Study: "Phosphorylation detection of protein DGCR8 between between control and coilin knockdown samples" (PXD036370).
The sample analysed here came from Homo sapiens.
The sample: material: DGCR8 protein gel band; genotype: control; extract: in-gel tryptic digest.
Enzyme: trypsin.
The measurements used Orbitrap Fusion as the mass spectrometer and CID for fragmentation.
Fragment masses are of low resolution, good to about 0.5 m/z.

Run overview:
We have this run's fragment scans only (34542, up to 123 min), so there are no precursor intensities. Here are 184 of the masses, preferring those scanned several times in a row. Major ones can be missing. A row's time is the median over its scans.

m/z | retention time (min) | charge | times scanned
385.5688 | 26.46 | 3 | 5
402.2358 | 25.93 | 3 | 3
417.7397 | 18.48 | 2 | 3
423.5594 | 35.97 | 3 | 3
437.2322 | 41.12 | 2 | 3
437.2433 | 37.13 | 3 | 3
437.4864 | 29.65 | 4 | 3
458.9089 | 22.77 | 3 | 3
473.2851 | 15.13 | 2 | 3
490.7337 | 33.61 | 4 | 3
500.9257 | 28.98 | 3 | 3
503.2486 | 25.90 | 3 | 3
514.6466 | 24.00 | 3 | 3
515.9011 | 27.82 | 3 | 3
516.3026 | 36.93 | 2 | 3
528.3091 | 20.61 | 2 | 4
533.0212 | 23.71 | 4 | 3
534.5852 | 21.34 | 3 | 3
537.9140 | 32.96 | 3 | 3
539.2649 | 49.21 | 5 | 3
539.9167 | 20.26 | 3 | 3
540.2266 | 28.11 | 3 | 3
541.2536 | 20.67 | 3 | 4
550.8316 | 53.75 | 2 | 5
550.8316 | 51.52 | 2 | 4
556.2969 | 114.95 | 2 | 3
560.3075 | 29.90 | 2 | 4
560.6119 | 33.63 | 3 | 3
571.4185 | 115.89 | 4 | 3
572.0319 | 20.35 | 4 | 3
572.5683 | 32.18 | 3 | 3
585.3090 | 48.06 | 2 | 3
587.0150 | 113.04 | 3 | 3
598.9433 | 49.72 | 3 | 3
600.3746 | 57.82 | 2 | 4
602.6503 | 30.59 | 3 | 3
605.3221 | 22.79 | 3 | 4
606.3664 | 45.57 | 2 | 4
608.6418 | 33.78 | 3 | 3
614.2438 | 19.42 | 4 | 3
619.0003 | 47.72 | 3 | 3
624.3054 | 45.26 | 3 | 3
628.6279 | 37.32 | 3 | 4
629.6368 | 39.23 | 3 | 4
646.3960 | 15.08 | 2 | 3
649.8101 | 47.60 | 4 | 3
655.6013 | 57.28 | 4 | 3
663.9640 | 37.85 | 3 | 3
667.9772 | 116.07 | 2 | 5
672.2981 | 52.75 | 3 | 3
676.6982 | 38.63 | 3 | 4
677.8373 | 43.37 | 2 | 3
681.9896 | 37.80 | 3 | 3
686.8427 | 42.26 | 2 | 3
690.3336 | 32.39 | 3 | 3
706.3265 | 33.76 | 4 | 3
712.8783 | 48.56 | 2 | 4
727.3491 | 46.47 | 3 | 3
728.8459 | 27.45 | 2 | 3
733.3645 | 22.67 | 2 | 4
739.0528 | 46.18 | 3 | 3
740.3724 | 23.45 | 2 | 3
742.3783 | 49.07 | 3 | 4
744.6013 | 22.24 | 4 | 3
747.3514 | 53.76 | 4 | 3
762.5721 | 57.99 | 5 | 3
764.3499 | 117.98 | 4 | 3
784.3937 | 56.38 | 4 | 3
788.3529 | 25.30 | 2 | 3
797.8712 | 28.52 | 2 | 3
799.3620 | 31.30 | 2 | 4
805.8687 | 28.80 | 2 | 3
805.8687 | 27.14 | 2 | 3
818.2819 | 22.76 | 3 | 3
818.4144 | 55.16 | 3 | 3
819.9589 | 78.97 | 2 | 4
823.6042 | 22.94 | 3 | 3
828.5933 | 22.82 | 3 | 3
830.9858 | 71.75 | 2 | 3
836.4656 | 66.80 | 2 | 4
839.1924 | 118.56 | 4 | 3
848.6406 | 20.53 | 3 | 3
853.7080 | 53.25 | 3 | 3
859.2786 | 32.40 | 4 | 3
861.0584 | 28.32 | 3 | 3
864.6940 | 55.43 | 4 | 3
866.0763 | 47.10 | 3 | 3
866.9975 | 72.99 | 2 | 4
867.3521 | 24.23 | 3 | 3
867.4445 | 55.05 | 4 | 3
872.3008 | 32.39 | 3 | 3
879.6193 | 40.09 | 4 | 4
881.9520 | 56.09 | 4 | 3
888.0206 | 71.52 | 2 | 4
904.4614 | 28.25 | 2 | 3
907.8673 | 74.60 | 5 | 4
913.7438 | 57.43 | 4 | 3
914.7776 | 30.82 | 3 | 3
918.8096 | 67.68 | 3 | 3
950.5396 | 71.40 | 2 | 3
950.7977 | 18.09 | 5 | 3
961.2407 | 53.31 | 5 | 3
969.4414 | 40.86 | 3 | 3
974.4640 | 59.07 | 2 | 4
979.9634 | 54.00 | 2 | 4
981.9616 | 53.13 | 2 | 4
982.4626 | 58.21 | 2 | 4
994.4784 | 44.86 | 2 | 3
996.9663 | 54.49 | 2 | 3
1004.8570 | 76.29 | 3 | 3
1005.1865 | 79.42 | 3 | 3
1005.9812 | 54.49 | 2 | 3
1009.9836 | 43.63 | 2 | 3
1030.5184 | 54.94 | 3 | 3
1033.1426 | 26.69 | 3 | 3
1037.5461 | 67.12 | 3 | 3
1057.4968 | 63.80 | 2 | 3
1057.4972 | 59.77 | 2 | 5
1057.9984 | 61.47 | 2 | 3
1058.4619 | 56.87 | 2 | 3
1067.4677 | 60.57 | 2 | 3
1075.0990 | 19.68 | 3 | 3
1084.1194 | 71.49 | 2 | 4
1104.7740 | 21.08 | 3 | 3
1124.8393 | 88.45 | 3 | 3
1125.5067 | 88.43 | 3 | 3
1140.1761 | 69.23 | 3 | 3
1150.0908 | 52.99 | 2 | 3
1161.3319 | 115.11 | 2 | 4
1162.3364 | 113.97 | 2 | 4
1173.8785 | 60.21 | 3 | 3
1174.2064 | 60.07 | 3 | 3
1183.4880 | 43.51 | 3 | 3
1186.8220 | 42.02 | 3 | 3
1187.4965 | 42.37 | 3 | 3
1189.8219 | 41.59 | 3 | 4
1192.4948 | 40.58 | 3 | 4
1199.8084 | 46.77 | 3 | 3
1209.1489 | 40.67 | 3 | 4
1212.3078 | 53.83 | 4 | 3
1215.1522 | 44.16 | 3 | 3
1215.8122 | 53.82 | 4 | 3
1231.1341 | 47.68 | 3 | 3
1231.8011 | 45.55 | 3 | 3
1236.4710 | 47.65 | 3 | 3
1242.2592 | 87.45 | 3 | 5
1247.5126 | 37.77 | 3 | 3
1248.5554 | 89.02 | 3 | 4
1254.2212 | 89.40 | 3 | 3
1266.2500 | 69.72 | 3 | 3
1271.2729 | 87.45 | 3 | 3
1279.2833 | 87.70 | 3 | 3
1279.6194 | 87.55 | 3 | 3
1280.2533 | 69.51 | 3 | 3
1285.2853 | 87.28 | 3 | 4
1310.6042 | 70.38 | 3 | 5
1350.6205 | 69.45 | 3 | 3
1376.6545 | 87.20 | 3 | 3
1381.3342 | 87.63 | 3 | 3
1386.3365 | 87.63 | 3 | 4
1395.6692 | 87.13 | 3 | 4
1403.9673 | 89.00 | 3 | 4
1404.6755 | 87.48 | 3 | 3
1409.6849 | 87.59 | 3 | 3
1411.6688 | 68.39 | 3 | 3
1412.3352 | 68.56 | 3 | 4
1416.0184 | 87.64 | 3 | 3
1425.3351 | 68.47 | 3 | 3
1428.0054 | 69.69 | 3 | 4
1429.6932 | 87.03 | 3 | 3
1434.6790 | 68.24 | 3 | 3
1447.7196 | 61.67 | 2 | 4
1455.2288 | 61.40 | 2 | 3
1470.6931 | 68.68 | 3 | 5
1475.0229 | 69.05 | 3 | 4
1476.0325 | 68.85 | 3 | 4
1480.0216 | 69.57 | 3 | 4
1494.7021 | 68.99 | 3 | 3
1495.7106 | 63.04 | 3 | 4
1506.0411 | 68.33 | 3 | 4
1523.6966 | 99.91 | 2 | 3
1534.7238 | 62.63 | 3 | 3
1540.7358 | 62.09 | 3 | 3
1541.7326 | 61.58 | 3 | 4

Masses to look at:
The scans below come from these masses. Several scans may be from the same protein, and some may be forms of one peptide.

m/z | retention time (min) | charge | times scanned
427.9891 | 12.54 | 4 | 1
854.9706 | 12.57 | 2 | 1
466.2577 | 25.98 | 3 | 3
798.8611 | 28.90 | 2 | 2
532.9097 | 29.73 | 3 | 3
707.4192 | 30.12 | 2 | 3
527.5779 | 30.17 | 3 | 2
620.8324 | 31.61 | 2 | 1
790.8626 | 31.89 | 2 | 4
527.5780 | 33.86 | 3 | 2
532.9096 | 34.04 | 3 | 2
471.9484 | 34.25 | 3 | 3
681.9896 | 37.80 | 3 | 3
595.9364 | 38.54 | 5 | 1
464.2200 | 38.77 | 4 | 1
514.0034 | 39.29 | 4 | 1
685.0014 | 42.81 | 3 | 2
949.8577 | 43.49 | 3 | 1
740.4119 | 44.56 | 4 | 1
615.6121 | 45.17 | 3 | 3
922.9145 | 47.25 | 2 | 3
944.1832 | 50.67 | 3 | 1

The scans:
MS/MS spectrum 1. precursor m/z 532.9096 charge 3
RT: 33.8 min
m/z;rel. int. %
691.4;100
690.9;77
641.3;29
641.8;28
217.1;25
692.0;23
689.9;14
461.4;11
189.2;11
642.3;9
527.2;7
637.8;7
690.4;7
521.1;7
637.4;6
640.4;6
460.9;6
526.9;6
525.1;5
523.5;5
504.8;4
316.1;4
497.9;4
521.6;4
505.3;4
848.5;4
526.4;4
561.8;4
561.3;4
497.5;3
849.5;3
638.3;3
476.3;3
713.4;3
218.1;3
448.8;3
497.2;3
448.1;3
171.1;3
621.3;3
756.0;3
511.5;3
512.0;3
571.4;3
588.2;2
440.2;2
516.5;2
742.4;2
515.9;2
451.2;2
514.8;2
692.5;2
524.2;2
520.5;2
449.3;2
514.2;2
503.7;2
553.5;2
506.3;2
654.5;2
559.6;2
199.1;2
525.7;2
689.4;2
Identified fragments:
| m/z | ion |
|---|---|
| 742.4 | y5 |
| 504.8 | y7 2+ +LH[+15.9949] |
| 641.3 | y9 2+ +C[+57.0215]I |
| 690.9 | y10 2+ +V |
| 461.4 | y10 3+ |
| 217.1 | b2 +SE |
| 316.1 | b3 +V |
| 476.3 | b4 +C[+57.0215] |
| 189.2 | a2 |
Proposed peptide: SEVC[+57.0215]ILH[+15.9949]EYM[+15.9949]QR
P(correct): 0.85
Other contenders: none close

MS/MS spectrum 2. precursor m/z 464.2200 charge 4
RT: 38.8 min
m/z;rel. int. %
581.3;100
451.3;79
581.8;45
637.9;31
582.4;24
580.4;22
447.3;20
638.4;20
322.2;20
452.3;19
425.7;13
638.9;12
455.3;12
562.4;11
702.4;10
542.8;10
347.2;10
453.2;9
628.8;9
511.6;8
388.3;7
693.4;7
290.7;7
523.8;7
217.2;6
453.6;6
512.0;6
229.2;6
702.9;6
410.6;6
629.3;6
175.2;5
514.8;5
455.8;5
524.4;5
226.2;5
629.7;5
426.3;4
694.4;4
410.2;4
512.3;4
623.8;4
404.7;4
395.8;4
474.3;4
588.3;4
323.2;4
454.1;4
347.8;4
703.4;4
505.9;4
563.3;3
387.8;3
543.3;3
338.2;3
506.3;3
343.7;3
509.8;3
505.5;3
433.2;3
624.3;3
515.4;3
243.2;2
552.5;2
Identified fragments:
| m/z | ion |
|---|---|
| 175.2 | y1 +R |
| 322.2 | y2 +F |
| 451.3 | y3 +E |
| 580.4 | y4 +E |
| 347.2 | y5 2+ +L |
| 542.8 | y13 3+ |
| 229.2 | b2 +VE |
| 581.3 | b10 2+ |
| 637.9 | b11 2+ +L |
| 702.4 | b12 2+ +E |
| 628.8 | b11-H2O 2+ |
| 562.4 | y9 2+ or y4-H2O |
| 452.3 | y3 M+1 |
Proposed peptide: VEVC[+57.0215]KDESVDLEEFR
P(correct): 0.99
Other contenders: none close

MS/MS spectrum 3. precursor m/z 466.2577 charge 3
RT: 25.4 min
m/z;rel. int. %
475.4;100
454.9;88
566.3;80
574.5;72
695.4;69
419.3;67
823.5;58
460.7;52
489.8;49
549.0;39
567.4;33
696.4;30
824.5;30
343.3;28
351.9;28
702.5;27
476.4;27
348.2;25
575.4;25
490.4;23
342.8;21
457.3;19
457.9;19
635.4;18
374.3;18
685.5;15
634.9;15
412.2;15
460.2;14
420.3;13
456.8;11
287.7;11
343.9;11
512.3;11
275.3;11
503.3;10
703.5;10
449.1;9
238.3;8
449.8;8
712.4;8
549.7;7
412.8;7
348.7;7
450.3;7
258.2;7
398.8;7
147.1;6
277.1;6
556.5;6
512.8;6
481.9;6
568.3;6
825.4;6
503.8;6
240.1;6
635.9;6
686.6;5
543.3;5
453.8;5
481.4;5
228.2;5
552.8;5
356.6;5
Identified fragments:
| m/z | ion |
|---|---|
| 147.1 | y1 +K |
| 275.3 | y2 +K |
| 374.3 | y3 +V |
| 475.4 | y4 +T |
| 238.3 | y4 2+ |
| 574.5 | y5 +V |
| 287.7 | y5 2+ |
| 702.5 | y6 +Q |
| 351.9 | y6 2+ |
| 489.8 | y8 2+ +FE |
| 419.3 | b3 +RFD |
| 566.3 | b4 +F |
| 695.4 | b5 +E |
| 348.2 | b5 2+ |
| 823.5 | b6 +Q |
| 412.2 | b6 2+ |
| 512.3 | b8 2+ +VT |
| 457.3 | y4-H2O |
| 685.5 | y6-NH3 |
| 342.8 | y6-H2O 2+ |
| 503.3 | b8-H2O 2+ |
| 460.7 | p-H2O 3+ |
| 420.3 | b3 M+1 |
| 476.4 | y4 M+1 |
| 567.4 | b4 M+1 |
| 575.4 | y5 M+1 |
| 686.6 | y6-NH3 M+1 |
| 696.4 | b5 M+1 |
| 703.5 | y6 M+1 |
| 824.5 | b6 M+1 |
Proposed peptide: RFDFEQVTVKK
P(correct): 0.99
Other contenders: none close

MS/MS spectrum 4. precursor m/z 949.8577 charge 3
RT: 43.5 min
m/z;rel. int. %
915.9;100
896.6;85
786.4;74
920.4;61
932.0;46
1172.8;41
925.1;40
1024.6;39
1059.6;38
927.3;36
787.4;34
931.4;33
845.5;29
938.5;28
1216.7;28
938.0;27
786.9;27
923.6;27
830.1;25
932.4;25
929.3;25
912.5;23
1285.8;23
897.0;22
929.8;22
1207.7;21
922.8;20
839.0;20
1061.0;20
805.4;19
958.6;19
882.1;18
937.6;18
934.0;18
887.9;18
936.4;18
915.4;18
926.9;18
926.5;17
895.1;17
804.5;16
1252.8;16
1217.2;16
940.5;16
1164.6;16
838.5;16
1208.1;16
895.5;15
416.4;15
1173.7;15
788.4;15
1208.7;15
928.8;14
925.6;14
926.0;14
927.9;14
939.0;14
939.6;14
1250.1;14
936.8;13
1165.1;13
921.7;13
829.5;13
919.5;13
Identified fragments:
| m/z | ion |
|---|---|
| 416.4 | y4 |
| 845.5 | y8 |
| 958.6 | y9 +L |
| 1059.6 | y10 +T |
| 1172.8 | y11 +I |
| 1285.8 | y12 +L |
| 912.5 | y17 2+ |
| 1024.6 | b9 |
| 838.5 | b15 2+ |
| 895.1 | b16 2+ +I |
| 1216.7 | b22 2+ or y22 2+ |
| 1173.7 | y11 M+1 |
Proposed peptide: QAESERPILPANQKLITLSVQDAPTK
P(correct): 0.90
Other contenders: none close

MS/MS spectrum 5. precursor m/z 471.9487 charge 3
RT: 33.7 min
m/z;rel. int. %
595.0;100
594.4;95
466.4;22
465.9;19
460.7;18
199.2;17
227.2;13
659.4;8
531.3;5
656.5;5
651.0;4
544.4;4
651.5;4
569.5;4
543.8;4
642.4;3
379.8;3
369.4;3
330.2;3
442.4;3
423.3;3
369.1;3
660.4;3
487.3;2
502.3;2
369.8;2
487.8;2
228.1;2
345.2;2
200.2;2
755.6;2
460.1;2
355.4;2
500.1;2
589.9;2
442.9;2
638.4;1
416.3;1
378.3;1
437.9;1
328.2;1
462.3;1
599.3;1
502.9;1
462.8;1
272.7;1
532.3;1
Identified fragments: none made
Proposed peptide: no confident match

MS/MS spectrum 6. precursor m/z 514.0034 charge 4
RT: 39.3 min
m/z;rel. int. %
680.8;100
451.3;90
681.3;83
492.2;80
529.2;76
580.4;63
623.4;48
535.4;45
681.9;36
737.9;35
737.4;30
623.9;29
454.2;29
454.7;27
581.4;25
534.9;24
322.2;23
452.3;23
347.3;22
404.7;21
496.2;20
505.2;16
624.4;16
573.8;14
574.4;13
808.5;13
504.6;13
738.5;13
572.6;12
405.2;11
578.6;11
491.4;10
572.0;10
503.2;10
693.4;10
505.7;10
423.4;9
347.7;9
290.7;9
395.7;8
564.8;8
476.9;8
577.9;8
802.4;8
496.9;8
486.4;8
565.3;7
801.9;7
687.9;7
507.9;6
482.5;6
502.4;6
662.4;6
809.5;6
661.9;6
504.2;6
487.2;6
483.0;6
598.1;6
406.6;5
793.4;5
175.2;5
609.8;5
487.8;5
Against scan 2, the neutral mass is about 199.13 Da heavier. Recurring here: that scan's y1, y2, y3, y4 and y5 2+. Shifted by that mass, divided by the ion's charge: scan 2's b10 2+ to 680.8 (b12 2+ here), b11 2+ to 737.4 (b13 2+ here), b12 2+ to 801.9 (b14 2+ here).
Identified fragments:
| m/z | ion |
|---|---|
| 175.2 | y1 +R |
| 322.2 | y2 +F |
| 451.3 | y3 +E |
| 580.4 | y4 +E |
| 290.7 | y4 2+ |
| 693.4 | y5 +L |
| 347.3 | y5 2+ |
| 808.5 | y6 +D |
| 404.7 | y6 2+ |
| 573.8 | b10 2+ |
| 623.4 | b11 2+ +V |
| 680.8 | b12 2+ +D |
| 737.4 | b13 2+ +L |
| 492.2 | b13 3+ |
| 801.9 | b14 2+ +E |
| 564.8 | b10-H2O 2+ |
| 452.3 | y3 M+1 |
| 581.4 | y4 M+1 |
| 809.5 | y6 M+1 |
Proposed peptide: AKVEVC[+57.0215]KDESVDLEEFR
P(correct): 0.90
Other contenders: none close

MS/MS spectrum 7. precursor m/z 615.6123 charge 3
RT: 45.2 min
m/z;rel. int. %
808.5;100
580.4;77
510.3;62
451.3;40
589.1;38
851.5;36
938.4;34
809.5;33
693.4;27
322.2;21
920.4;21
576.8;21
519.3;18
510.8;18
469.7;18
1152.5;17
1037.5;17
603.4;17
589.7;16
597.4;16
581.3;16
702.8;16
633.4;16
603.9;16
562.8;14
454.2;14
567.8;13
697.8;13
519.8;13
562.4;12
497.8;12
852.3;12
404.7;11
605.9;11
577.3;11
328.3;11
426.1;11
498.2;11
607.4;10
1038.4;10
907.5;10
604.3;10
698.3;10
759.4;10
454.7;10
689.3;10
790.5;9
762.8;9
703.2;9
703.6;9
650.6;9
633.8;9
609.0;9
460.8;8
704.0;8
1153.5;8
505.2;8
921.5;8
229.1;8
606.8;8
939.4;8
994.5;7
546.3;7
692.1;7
Relative to scan 2, this peptide measures about 9.04 Da lighter. The peaks in common include that scan's b2, y2, y3 and y4. Moved by the same mass, divided by the ion's charge: scan 2's b10 2+ to 576.8, b11 2+ to 633.4, b12 2+ to 697.8.
Identified fragments:
| m/z | ion |
|---|---|
| 322.2 | y2 +FR |
| 451.3 | y3 +E |
| 580.4 | y4 +E |
| 693.4 | y5 +L |
| 808.5 | y6 +D |
| 404.7 | y6 2+ |
| 907.5 | y7 +V |
| 454.2 | y7 2+ |
| 994.5 | y8 +S |
| 497.8 | y8 2+ |
| 562.4 | y9 2+ +E |
| 759.4 | y12 2+ +C[+47.9847]KD |
| 229.1 | b2 +VE |
| 328.3 | b3 +V |
| 607.4 | b5 +C[+47.9847]K |
| 851.5 | b7 +DE |
| 938.4 | b8 +S |
| 469.7 | b8 2+ |
| 1037.5 | b9 +V |
| 519.3 | b9 2+ |
| 1152.5 | b10 +D |
| 576.8 | b10 2+ |
| 633.4 | b11 2+ +L |
| 697.8 | b12 2+ +E |
| 790.5 | y6-H2O |
| 920.4 | b8-H2O |
| 460.8 | b8-H2O 2+ |
| 510.3 | b9-H2O 2+ |
| 567.8 | b10-H2O 2+ |
| 581.3 | y4 M+1 |
| 809.5 | y6 M+1 |
| 852.3 | b7 M+1 |
| 921.5 | b8-H2O M+1 |
| 939.4 | b8 M+1 |
| 1038.4 | b9 M+1 |
| 1153.5 | b10 M+1 |
Proposed peptide: VEVC[+47.9847]KDESVDLEEFR
P(correct): 0.85
Other contenders: none close

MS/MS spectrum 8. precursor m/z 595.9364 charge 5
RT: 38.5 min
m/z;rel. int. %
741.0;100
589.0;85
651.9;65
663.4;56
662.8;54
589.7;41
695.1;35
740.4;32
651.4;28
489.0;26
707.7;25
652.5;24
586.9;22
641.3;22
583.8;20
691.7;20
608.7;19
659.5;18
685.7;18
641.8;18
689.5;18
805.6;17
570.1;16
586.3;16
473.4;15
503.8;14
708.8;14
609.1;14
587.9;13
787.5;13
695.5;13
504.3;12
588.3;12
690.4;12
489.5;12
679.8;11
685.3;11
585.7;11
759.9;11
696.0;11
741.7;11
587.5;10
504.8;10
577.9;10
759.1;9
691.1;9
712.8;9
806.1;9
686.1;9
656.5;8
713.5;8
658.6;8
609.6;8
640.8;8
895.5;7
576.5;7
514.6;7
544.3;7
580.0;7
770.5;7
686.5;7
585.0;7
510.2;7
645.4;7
Identified fragments:
| m/z | ion |
|---|---|
| 473.4 | y4 |
| 544.3 | y5 +A |
| 659.5 | y6 +D |
| 787.5 | y7 +Q |
| 707.7 | y13 2+ |
Proposed peptide: QAESERPILPANQKLITLSVQDAPTKK
P(correct): 0.90
Other contenders: none close

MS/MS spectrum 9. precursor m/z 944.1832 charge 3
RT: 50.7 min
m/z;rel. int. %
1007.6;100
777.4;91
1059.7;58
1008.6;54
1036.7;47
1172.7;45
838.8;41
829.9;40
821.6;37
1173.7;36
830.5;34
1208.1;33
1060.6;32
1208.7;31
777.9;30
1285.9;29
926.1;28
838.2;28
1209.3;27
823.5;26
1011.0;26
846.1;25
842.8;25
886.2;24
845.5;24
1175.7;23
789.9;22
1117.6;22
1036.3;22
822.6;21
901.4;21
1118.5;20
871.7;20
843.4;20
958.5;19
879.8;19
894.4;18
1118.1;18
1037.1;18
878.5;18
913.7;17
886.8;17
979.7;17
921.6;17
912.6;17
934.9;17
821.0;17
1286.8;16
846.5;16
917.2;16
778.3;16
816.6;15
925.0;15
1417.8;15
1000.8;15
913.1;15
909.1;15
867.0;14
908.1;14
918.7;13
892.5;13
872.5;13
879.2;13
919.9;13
Against scan 4, this peptide measures about 17.02 Da lighter. Shared peaks include scan 4's y8, y9, y10, y11, y12 and y17 2+. Moved by the same mass, divided by the ion's charge: that scan's b9 to 1007.6, b15 2+ to 829.9, b16 2+ to 886.8.
Identified fragments:
| m/z | ion |
|---|---|
| 845.5 | y8 |
| 958.5 | y9 +L |
| 1059.7 | y10 +T |
| 1172.7 | y11 +I |
| 1285.9 | y12 +L |
| 912.6 | y17 2+ |
| 1007.6 | b9 |
| 1175.7 | b11 +PA |
| 1417.8 | b13 +NQ |
| 829.9 | b15 2+ +KL |
| 886.8 | b16 2+ +I |
| 1208.1 | b22 2+ |
| 1008.6 | b9 M+1 |
| 1060.6 | y10 M+1 |
| 1173.7 | y11 M+1 |
| 1286.8 | y12 M+1 |
Proposed peptide: [-17.0265]-QAESERPILPANQKLITLSVQDAPTK
P(correct): 0.90
Other contenders: none close

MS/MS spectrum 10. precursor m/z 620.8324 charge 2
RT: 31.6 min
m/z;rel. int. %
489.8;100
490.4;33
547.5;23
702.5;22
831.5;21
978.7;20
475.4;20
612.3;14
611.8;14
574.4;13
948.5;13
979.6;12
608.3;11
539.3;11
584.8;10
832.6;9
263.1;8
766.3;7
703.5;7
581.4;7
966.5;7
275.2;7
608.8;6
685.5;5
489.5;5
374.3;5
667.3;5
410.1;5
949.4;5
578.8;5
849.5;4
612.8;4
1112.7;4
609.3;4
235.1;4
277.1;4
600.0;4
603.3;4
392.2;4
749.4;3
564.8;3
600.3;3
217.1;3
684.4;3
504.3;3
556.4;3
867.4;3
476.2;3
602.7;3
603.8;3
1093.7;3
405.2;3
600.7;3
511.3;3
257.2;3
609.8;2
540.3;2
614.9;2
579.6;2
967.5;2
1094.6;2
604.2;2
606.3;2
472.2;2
Against scan 3, the neutral mass is about 156.10 Da lighter. The peaks in common include that scan's y2, y3, y4, y5, y6 and y8 2+. Moved by the same mass: scan 3's b3 to 263.1 (b2 here), b4 to 410.1 (b3 here), b5 to 539.3 (b4 here), b6 to 667.3 (b5 here).
Identified fragments:
| m/z | ion |
|---|---|
| 275.2 | y2 +KK |
| 374.3 | y3 +V |
| 475.4 | y4 +T |
| 574.4 | y5 +V |
| 702.5 | y6 +Q |
| 831.5 | y7 +E |
| 978.7 | y8 +F |
| 489.8 | y8 2+ |
| 1093.7 | y9 +D |
| 547.5 | y9 2+ |
| 263.1 | b2 +FD |
| 410.1 | b3 +F |
| 539.3 | b4 +E |
| 667.3 | b5 +Q |
| 766.3 | b6 +V |
| 867.4 | b7 +T |
| 966.5 | b8 +V |
| 1094.6 | b9 +K |
| 257.2 | y2-H2O |
| 556.4 | y5-H2O |
| 684.4 | y6-H2O |
| 685.5 | y6-NH3 |
| 392.2 | b3-H2O |
| 749.4 | b6-NH3 |
| 849.5 | b7-H2O |
| 948.5 | b8-H2O |
| 235.1 | a2 |
| 511.3 | a4 |
| 611.8 | p-H2O 2+ |
| 540.3 | b4 M+1 |
| 703.5 | y6 M+1 |
| 832.6 | y7 M+1 |
| 967.5 | b8 M+1 |
| 979.6 | y8 M+1 |
Proposed peptide: FDFEQVTVKK
P(correct): 0.99
Other contenders: none close

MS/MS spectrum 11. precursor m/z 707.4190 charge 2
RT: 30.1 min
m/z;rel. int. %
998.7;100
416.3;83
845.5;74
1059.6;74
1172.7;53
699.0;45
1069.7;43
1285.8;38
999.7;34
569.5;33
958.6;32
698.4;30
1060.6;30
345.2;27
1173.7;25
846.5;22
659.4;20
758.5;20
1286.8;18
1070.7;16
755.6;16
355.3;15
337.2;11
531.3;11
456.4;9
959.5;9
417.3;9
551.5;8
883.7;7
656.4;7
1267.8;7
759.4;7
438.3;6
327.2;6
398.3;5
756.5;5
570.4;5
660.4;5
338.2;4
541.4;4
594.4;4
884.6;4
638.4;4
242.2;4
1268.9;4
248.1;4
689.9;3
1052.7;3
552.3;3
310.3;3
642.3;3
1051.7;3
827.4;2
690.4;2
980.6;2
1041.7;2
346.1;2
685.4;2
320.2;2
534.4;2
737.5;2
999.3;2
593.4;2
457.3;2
Compared with scan 4, the neutral mass is about 1433.73 Da lighter. Recurring here: scan 4's y4, y8, y9, y10, y11 and y12.
Identified fragments:
| m/z | ion |
|---|---|
| 248.1 | y2 +TK |
| 345.2 | y3 +P |
| 416.3 | y4 +A |
| 531.3 | y5 +D |
| 659.4 | y6 +Q |
| 758.5 | y7 +V |
| 845.5 | y8 +S |
| 958.6 | y9 +L |
| 1059.6 | y10 +T |
| 1172.7 | y11 +I |
| 1285.8 | y12 +L |
| 242.2 | b2 +KL |
| 355.3 | b3 +I |
| 456.4 | b4 +T |
| 569.5 | b5 +L |
| 656.4 | b6 +S |
| 755.6 | b7 +V |
| 883.7 | b8 +Q |
| 998.7 | b9 +D |
| 1069.7 | b10 +A |
| 398.3 | y4-H2O |
| 642.3 | y6-NH3 |
| 827.4 | y8-H2O |
| 337.2 | b3-H2O |
| 438.3 | b4-H2O |
| 551.5 | b5-H2O |
| 638.4 | b6-H2O |
| 737.5 | b7-H2O |
| 980.6 | b9-H2O |
| 1051.7 | b10-H2O |
| 1052.7 | b10-NH3 |
| 541.4 | a5 |
| 698.4 | p-H2O 2+ |
| 417.3 | y4 M+1 |
| 457.3 | b4 M+1 |
| 570.4 | b5 M+1 |
| 660.4 | y6 M+1 |
| 756.5 | b7 M+1 |
| 759.4 | y7 M+1 |
| 846.5 | y8 M+1 |
| 884.6 | b8 M+1 |
| 959.5 | y9 M+1 |
| 1060.6 | y10 M+1 |
| 1070.7 | b10 M+1 |
| 1173.7 | y11 M+1 |
| 1286.8 | y12 M+1 |
Proposed peptide: KLITLSVQDAPTK
P(correct): 0.99
Other contenders: none close

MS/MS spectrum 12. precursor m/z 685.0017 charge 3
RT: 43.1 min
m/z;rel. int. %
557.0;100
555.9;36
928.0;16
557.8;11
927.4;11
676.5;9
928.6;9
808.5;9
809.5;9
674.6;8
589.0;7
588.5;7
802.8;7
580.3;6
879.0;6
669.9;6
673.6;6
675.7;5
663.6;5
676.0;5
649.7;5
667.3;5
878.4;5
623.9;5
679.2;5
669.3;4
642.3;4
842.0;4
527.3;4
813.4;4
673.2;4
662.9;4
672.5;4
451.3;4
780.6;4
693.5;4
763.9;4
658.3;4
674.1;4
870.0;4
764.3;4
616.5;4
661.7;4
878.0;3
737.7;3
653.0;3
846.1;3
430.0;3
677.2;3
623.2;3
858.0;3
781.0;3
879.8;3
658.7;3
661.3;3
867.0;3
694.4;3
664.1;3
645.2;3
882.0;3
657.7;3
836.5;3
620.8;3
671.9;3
Same neutral mass as scan 6, in a different charge state, but 4 min later. Shared peaks include that scan's y3, y4 and y6.
Identified fragments:
| m/z | ion |
|---|---|
| 451.3 | y3 +EFR |
| 580.3 | y4 +E |
| 808.5 | y6 +DL |
| 927.4 | y15 2+ |
| 527.3 | b5 |
| 676.5 | y5-NH3 |
Proposed peptide: AKVEVC[+57.0215]KDESVDLEEFR
P(correct): 0.99
Other contenders: none close

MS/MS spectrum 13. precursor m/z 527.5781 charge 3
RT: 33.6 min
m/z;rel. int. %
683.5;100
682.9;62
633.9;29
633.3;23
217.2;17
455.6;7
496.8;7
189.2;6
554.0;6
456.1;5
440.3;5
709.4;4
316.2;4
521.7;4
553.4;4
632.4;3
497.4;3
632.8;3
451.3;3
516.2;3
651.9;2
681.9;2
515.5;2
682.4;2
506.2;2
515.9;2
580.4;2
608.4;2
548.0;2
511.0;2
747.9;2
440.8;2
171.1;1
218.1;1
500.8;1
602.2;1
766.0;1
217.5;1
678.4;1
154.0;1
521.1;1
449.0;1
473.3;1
Compared with scan 1, the neutral mass is about 15.99 Da lighter. The peaks in common include that scan's b2 and b3. Shifted by that mass, divided by the ion's charge: that scan's y7 2+ to 496.8, y9 2+ to 633.3, y10 2+ to 682.9.
Identified fragments:
| m/z | ion |
|---|---|
| 440.3 | y6 2+ |
| 496.8 | y7 2+ +L |
| 553.4 | y8 2+ +I |
| 633.3 | y9 2+ +C[+57.0215] |
| 682.9 | y10 2+ +V |
| 217.2 | b2 +SE |
| 316.2 | b3 +V |
| 189.2 | a2 |
| 521.7 | p-H2O 3+ |
Proposed peptide: SEVC[+57.0215]ILHEYM[+15.9949]QR
P(correct): 0.90
Other contenders: none close

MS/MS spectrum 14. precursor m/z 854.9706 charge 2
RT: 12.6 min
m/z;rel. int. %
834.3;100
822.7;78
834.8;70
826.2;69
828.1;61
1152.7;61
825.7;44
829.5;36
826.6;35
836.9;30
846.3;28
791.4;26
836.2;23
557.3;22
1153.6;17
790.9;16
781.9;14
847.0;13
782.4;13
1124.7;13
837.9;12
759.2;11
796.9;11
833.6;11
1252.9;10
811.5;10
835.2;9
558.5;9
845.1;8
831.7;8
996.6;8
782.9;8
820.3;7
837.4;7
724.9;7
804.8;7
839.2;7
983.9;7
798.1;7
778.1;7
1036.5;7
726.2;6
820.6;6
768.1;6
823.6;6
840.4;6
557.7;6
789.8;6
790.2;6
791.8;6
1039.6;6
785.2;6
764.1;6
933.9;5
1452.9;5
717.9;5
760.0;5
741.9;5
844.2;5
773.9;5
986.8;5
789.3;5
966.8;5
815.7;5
Identified fragments:
| m/z | ion |
|---|---|
| 557.3 | y5 |
| 1252.9 | y11 |
| 1452.9 | y13 +AE |
| 791.4 | y14 2+ +Q |
| 829.5 | b7 |
| 1039.6 | b9 +PI |
| 1152.7 | b10 +L |
| 811.5 | b7-H2O |
| 1124.7 | a10 |
| 781.9 | b14 2+ or y14-H2O 2+ |
| 846.3 | p-H2O 2+ |
| 1153.6 | b10 M+1 |
Proposed peptide: KQAESERPILPANQK
P(correct): 0.99
Other contenders: none close

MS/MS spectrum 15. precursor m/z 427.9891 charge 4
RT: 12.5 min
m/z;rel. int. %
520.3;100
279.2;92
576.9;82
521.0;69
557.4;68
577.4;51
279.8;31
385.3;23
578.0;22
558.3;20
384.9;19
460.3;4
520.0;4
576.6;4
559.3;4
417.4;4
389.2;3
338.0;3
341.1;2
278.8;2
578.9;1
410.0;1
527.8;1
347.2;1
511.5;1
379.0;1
Identified fragments:
| m/z | ion |
|---|---|
| 389.2 | y3 +NQK |
| 460.3 | y4 +A |
| 557.4 | y5 +P |
| 279.2 | y5 2+ |
| 520.3 | b9 2+ |
| 576.9 | b10 2+ +L |
| 385.3 | b10 3+ |
| 558.3 | y5 M+1 |
Proposed peptide: KQAESERPILPANQK
P(correct): 0.90
Other contenders: none close

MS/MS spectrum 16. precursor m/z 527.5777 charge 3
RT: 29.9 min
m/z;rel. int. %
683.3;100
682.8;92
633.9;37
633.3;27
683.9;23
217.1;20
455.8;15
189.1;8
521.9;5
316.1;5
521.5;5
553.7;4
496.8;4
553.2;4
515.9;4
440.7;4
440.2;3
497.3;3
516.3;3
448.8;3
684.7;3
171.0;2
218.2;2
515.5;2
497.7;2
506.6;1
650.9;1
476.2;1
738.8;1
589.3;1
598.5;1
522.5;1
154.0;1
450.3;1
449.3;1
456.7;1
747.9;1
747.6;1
Same precursor as scan 13, but 4 min earlier. Recurring here: scan 13's b2, b3, y6 2+, y7 2+, y8 2+, y9 2+ and y10 2+.
Identified fragments:
| m/z | ion |
|---|---|
| 440.2 | y6 2+ |
| 496.8 | y7 2+ +L |
| 553.2 | y8 2+ +I |
| 633.3 | y9 2+ +C[+57.0215] |
| 682.8 | y10 2+ +V |
| 455.8 | y10 3+ |
| 217.1 | b2 +SE |
| 316.1 | b3 +V |
| 189.1 | a2 |
Proposed peptide: SEVC[+57.0215]ILHEYM[+15.9949]QR
P(correct): 0.99
Other contenders: none close

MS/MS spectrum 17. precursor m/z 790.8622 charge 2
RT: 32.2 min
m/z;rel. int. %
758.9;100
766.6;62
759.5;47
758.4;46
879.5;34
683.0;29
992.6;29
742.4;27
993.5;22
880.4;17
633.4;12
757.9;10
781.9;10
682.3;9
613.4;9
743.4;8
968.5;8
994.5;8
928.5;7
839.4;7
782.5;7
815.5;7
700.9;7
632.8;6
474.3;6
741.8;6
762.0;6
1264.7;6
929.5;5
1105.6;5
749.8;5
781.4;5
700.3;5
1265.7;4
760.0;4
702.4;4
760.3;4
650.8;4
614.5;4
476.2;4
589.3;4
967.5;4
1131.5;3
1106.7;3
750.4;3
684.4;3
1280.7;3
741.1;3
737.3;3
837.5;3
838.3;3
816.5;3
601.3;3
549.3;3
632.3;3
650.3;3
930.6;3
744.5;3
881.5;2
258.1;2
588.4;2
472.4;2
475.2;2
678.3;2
Compared with scan 1, the neutral mass is about 16.00 Da lighter. The peaks in common include that scan's b4 and y5. Moved by the same mass, divided by the ion's charge: scan 1's y9 2+ to 633.4, y10 2+ to 683.0.
Identified fragments:
| m/z | ion |
|---|---|
| 613.4 | y4 |
| 742.4 | y5 +E |
| 879.5 | y6 +H |
| 992.6 | y7 +L |
| 1105.6 | y8 +I |
| 633.4 | y9 2+ +C[+57.0215] |
| 683.0 | y10 2+ +V |
| 476.2 | b4 |
| 589.3 | b5 +I |
| 702.4 | b6 +L |
| 839.4 | b7 +H |
| 968.5 | b8 +E |
| 1131.5 | b9 +Y |
| 684.4 | b6-H2O |
| 781.9 | p-H2O 2+ |
| 614.5 | y4 M+1 |
| 743.4 | y5 M+1 |
| 880.4 | y6 M+1 |
| 993.5 | y7 M+1 |
| 1106.7 | y8 M+1 |
Proposed peptide: SEVC[+57.0215]ILHEYM[+15.9949]QR
P(correct): 0.99
Other contenders: none close

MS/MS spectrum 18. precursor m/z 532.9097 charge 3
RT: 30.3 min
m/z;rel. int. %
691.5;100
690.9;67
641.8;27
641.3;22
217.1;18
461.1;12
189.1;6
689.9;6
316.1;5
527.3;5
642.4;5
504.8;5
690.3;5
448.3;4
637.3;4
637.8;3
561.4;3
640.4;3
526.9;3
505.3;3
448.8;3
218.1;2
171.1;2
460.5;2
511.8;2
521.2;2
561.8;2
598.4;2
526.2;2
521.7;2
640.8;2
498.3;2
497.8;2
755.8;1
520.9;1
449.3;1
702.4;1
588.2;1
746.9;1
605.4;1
Same precursor as scan 1, but 3 min earlier. A modification may sit on another residue here, which would move the fragments between the two sites. Shared peaks include that scan's b2, b3, y7 2+, y9 2+, y10 2+ and y10 3+.
Identified fragments:
| m/z | ion |
|---|---|
| 504.8 | y7 2+ |
| 641.3 | y9 2+ +C[+57.0215]I |
| 690.9 | y10 2+ +V |
| 461.1 | y10 3+ |
| 217.1 | b2 +SE |
| 316.1 | b3 +V |
| 189.1 | a2 |
Proposed peptide: SEVC[+57.0215]ILHEYM[+31.9898]QR
P(correct): 0.85
Other contenders: none close

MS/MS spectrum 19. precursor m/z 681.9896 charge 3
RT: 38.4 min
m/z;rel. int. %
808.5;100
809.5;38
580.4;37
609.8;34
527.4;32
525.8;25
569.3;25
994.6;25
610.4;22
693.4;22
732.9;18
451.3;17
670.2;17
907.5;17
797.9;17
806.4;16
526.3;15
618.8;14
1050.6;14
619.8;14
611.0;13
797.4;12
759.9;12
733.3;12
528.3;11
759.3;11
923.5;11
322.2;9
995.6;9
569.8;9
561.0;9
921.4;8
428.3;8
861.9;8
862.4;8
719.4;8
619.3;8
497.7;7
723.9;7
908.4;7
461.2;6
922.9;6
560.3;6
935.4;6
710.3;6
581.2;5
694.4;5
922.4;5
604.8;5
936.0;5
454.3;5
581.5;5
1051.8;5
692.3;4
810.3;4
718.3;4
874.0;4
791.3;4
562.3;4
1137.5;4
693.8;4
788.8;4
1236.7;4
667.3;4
Identified fragments: none made
Proposed peptide: no confident match

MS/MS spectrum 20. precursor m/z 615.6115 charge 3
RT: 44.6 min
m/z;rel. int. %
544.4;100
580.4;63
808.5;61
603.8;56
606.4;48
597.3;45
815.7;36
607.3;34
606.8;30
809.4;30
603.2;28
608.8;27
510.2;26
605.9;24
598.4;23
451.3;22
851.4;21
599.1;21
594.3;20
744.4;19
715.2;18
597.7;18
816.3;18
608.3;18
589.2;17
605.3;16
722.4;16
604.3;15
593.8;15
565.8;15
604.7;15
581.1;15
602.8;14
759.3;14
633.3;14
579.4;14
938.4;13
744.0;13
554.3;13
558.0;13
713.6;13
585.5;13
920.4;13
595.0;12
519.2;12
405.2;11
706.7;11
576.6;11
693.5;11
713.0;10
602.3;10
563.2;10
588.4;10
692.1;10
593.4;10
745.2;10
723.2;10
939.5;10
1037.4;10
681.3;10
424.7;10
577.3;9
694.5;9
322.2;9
Same precursor as scan 7. The peaks in common include scan 7's b9 2+, b11 2+, y2, y3, y4, y5, y6 and y12 2+.
Identified fragments:
| m/z | ion |
|---|---|
| 322.2 | y2 +FR |
| 451.3 | y3 +E |
| 580.4 | y4 +E |
| 693.5 | y5 +L |
| 808.5 | y6 +D |
| 759.3 | y12 2+ |
| 722.4 | b6 |
| 851.4 | b7 +E |
| 938.4 | b8 +S |
| 1037.4 | b9 +V |
| 519.2 | b9 2+ |
| 633.3 | b11 2+ +DL |
| 920.4 | b8-H2O |
| 809.4 | y6 M+1 |
| 939.5 | b8 M+1 |
Proposed peptide: VEVC[+47.9847]KDESVDLEEFR
P(correct): 0.80
Other contenders: none close

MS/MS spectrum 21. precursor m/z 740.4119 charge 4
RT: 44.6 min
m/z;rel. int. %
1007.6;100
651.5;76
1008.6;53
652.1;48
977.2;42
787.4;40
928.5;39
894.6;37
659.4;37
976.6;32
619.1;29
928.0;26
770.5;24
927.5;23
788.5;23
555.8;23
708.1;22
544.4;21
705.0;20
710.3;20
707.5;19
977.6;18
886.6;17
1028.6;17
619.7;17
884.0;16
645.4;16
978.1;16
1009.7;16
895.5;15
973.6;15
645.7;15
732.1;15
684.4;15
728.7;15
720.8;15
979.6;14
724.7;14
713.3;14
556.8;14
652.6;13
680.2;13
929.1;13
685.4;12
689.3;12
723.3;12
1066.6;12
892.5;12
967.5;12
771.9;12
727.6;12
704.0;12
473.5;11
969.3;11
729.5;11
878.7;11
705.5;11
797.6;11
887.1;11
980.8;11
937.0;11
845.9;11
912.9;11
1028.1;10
Compared with scan 8, the neutral mass is about 17.03 Da lighter. Shared peaks include that scan's y5, y6, y7 and y13 2+.
Identified fragments:
| m/z | ion |
|---|---|
| 544.4 | y5 |
| 659.4 | y6 +D |
| 787.4 | y7 +Q |
| 886.6 | y8 +V |
| 973.6 | y9 +S |
| 707.5 | y13 2+ |
| 976.6 | y18 2+ |
| 684.4 | b6 |
| 894.6 | b8 +PI |
| 1007.6 | b9 +L |
| 770.5 | y7-NH3 |
| 788.5 | y7 M+1 |
| 895.5 | b8 M+1 |
| 1008.6 | b9 M+1 |
Proposed peptide: [-17.0265]-QAESERPILPANQKLITLSVQDAPTKK
P(correct): 0.99
Other contenders: none close

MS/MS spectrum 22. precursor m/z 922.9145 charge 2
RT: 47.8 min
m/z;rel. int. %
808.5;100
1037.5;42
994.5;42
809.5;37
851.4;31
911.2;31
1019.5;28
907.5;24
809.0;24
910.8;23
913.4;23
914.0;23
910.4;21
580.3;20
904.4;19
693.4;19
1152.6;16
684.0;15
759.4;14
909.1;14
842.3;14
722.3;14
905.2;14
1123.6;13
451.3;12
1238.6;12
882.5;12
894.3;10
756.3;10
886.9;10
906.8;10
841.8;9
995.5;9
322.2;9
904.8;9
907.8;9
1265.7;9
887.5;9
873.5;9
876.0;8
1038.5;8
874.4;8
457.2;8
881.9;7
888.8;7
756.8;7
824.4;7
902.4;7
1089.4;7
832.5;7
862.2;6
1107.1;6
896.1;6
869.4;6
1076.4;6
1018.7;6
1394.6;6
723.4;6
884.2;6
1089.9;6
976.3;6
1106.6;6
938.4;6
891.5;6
Same neutral mass as scan 7, at another charge, but 3 min later. The peaks in common include that scan's y2, y3, y4, y5, y6, y7, y8 and y12 2+.
Identified fragments:
| m/z | ion |
|---|---|
| 322.2 | y2 +FR |
| 451.3 | y3 +E |
| 580.3 | y4 +E |
| 693.4 | y5 +L |
| 808.5 | y6 +D |
| 907.5 | y7 +V |
| 994.5 | y8 +S |
| 1123.6 | y9 +E |
| 1238.6 | y10 +D |
| 684.0 | y11 2+ +K |
| 759.4 | y12 2+ +C[+47.9847] |
| 809.0 | y13 2+ +V |
| 873.5 | y14 2+ +E |
| 722.3 | b6 |
| 851.4 | b7 +E |
| 938.4 | b8 +S |
| 1037.5 | b9 +V |
| 1152.6 | b10 +D |
| 1265.7 | b11 +L |
| 1394.6 | b12 +E |
| 1106.6 | y9-NH3 |
| 1019.5 | b9-H2O |
| 910.4 | a8 |
| 914.0 | p-H2O 2+ |
| 723.4 | b6 M+1 |
| 995.5 | y8 M+1 |
| 1038.5 | b9 M+1 |
Proposed peptide: VEVC[+47.9847]KDESVDLEEFR
P(correct): 0.90
Other contenders: none close

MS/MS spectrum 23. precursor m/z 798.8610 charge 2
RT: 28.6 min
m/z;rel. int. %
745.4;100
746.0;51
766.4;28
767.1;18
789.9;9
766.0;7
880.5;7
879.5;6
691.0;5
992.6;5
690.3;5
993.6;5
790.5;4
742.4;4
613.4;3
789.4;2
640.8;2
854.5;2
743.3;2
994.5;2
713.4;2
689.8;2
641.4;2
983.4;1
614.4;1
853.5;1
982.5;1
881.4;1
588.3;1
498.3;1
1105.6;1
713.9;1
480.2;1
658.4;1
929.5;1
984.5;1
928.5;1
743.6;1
Identified fragments: none made
Proposed peptide: no reliable match

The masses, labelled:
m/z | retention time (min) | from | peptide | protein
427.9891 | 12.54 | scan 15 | KQAESERPILPANQK | DGCR8
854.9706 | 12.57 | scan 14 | KQAESERPILPANQK | DGCR8
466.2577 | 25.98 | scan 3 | RFDFEQVTVKK | DGCR8
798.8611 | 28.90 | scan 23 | unknown | -
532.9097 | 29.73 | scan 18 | SEVC[+57.0215]ILHEYM[+31.9898]QR | DGCR8
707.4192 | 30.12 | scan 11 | KLITLSVQDAPTK | DGCR8
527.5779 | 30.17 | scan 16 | SEVC[+57.0215]ILHEYM[+15.9949]QR | DGCR8
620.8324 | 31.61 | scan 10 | FDFEQVTVKK | DGCR8
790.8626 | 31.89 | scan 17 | SEVC[+57.0215]ILHEYM[+15.9949]QR | DGCR8
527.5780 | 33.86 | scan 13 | SEVC[+57.0215]ILHEYM[+15.9949]QR | DGCR8
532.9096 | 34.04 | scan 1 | SEVC[+57.0215]ILH[+15.9949]EYM[+15.9949]QR | DGCR8
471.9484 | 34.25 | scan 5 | unknown | -
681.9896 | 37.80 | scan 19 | unknown | -
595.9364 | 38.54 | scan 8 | QAESERPILPANQKLITLSVQDAPTKK | DGCR8
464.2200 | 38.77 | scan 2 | VEVC[+57.0215]KDESVDLEEFR | DGCR8
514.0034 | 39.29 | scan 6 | AKVEVC[+57.0215]KDESVDLEEFR | DGCR8
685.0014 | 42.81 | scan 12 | AKVEVC[+57.0215]KDESVDLEEFR | DGCR8
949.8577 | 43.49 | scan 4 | QAESERPILPANQKLITLSVQDAPTK | DGCR8
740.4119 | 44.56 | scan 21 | [-17.0265]-QAESERPILPANQKLITLSVQDAPTKK | DGCR8
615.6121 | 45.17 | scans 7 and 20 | VEVC[+47.9847]KDESVDLEEFR | DGCR8
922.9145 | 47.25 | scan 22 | VEVC[+47.9847]KDESVDLEEFR | DGCR8
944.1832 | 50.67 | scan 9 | [-17.0265]-QAESERPILPANQKLITLSVQDAPTK | DGCR8

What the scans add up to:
- Scans 1, 2, 3, 4, 6, 7, 8, 9, 10, 11, 12, 13, 14, 15, 16, 17, 18, 21 and 22: 9 peptides of Microprocessor complex subunit DGCR8 (DGCR8, Q8WYQ5). These scans cover residues 425-441, 447-457, 474-501 and 511-522 of its 773 residues. Scan 20 may belong here too.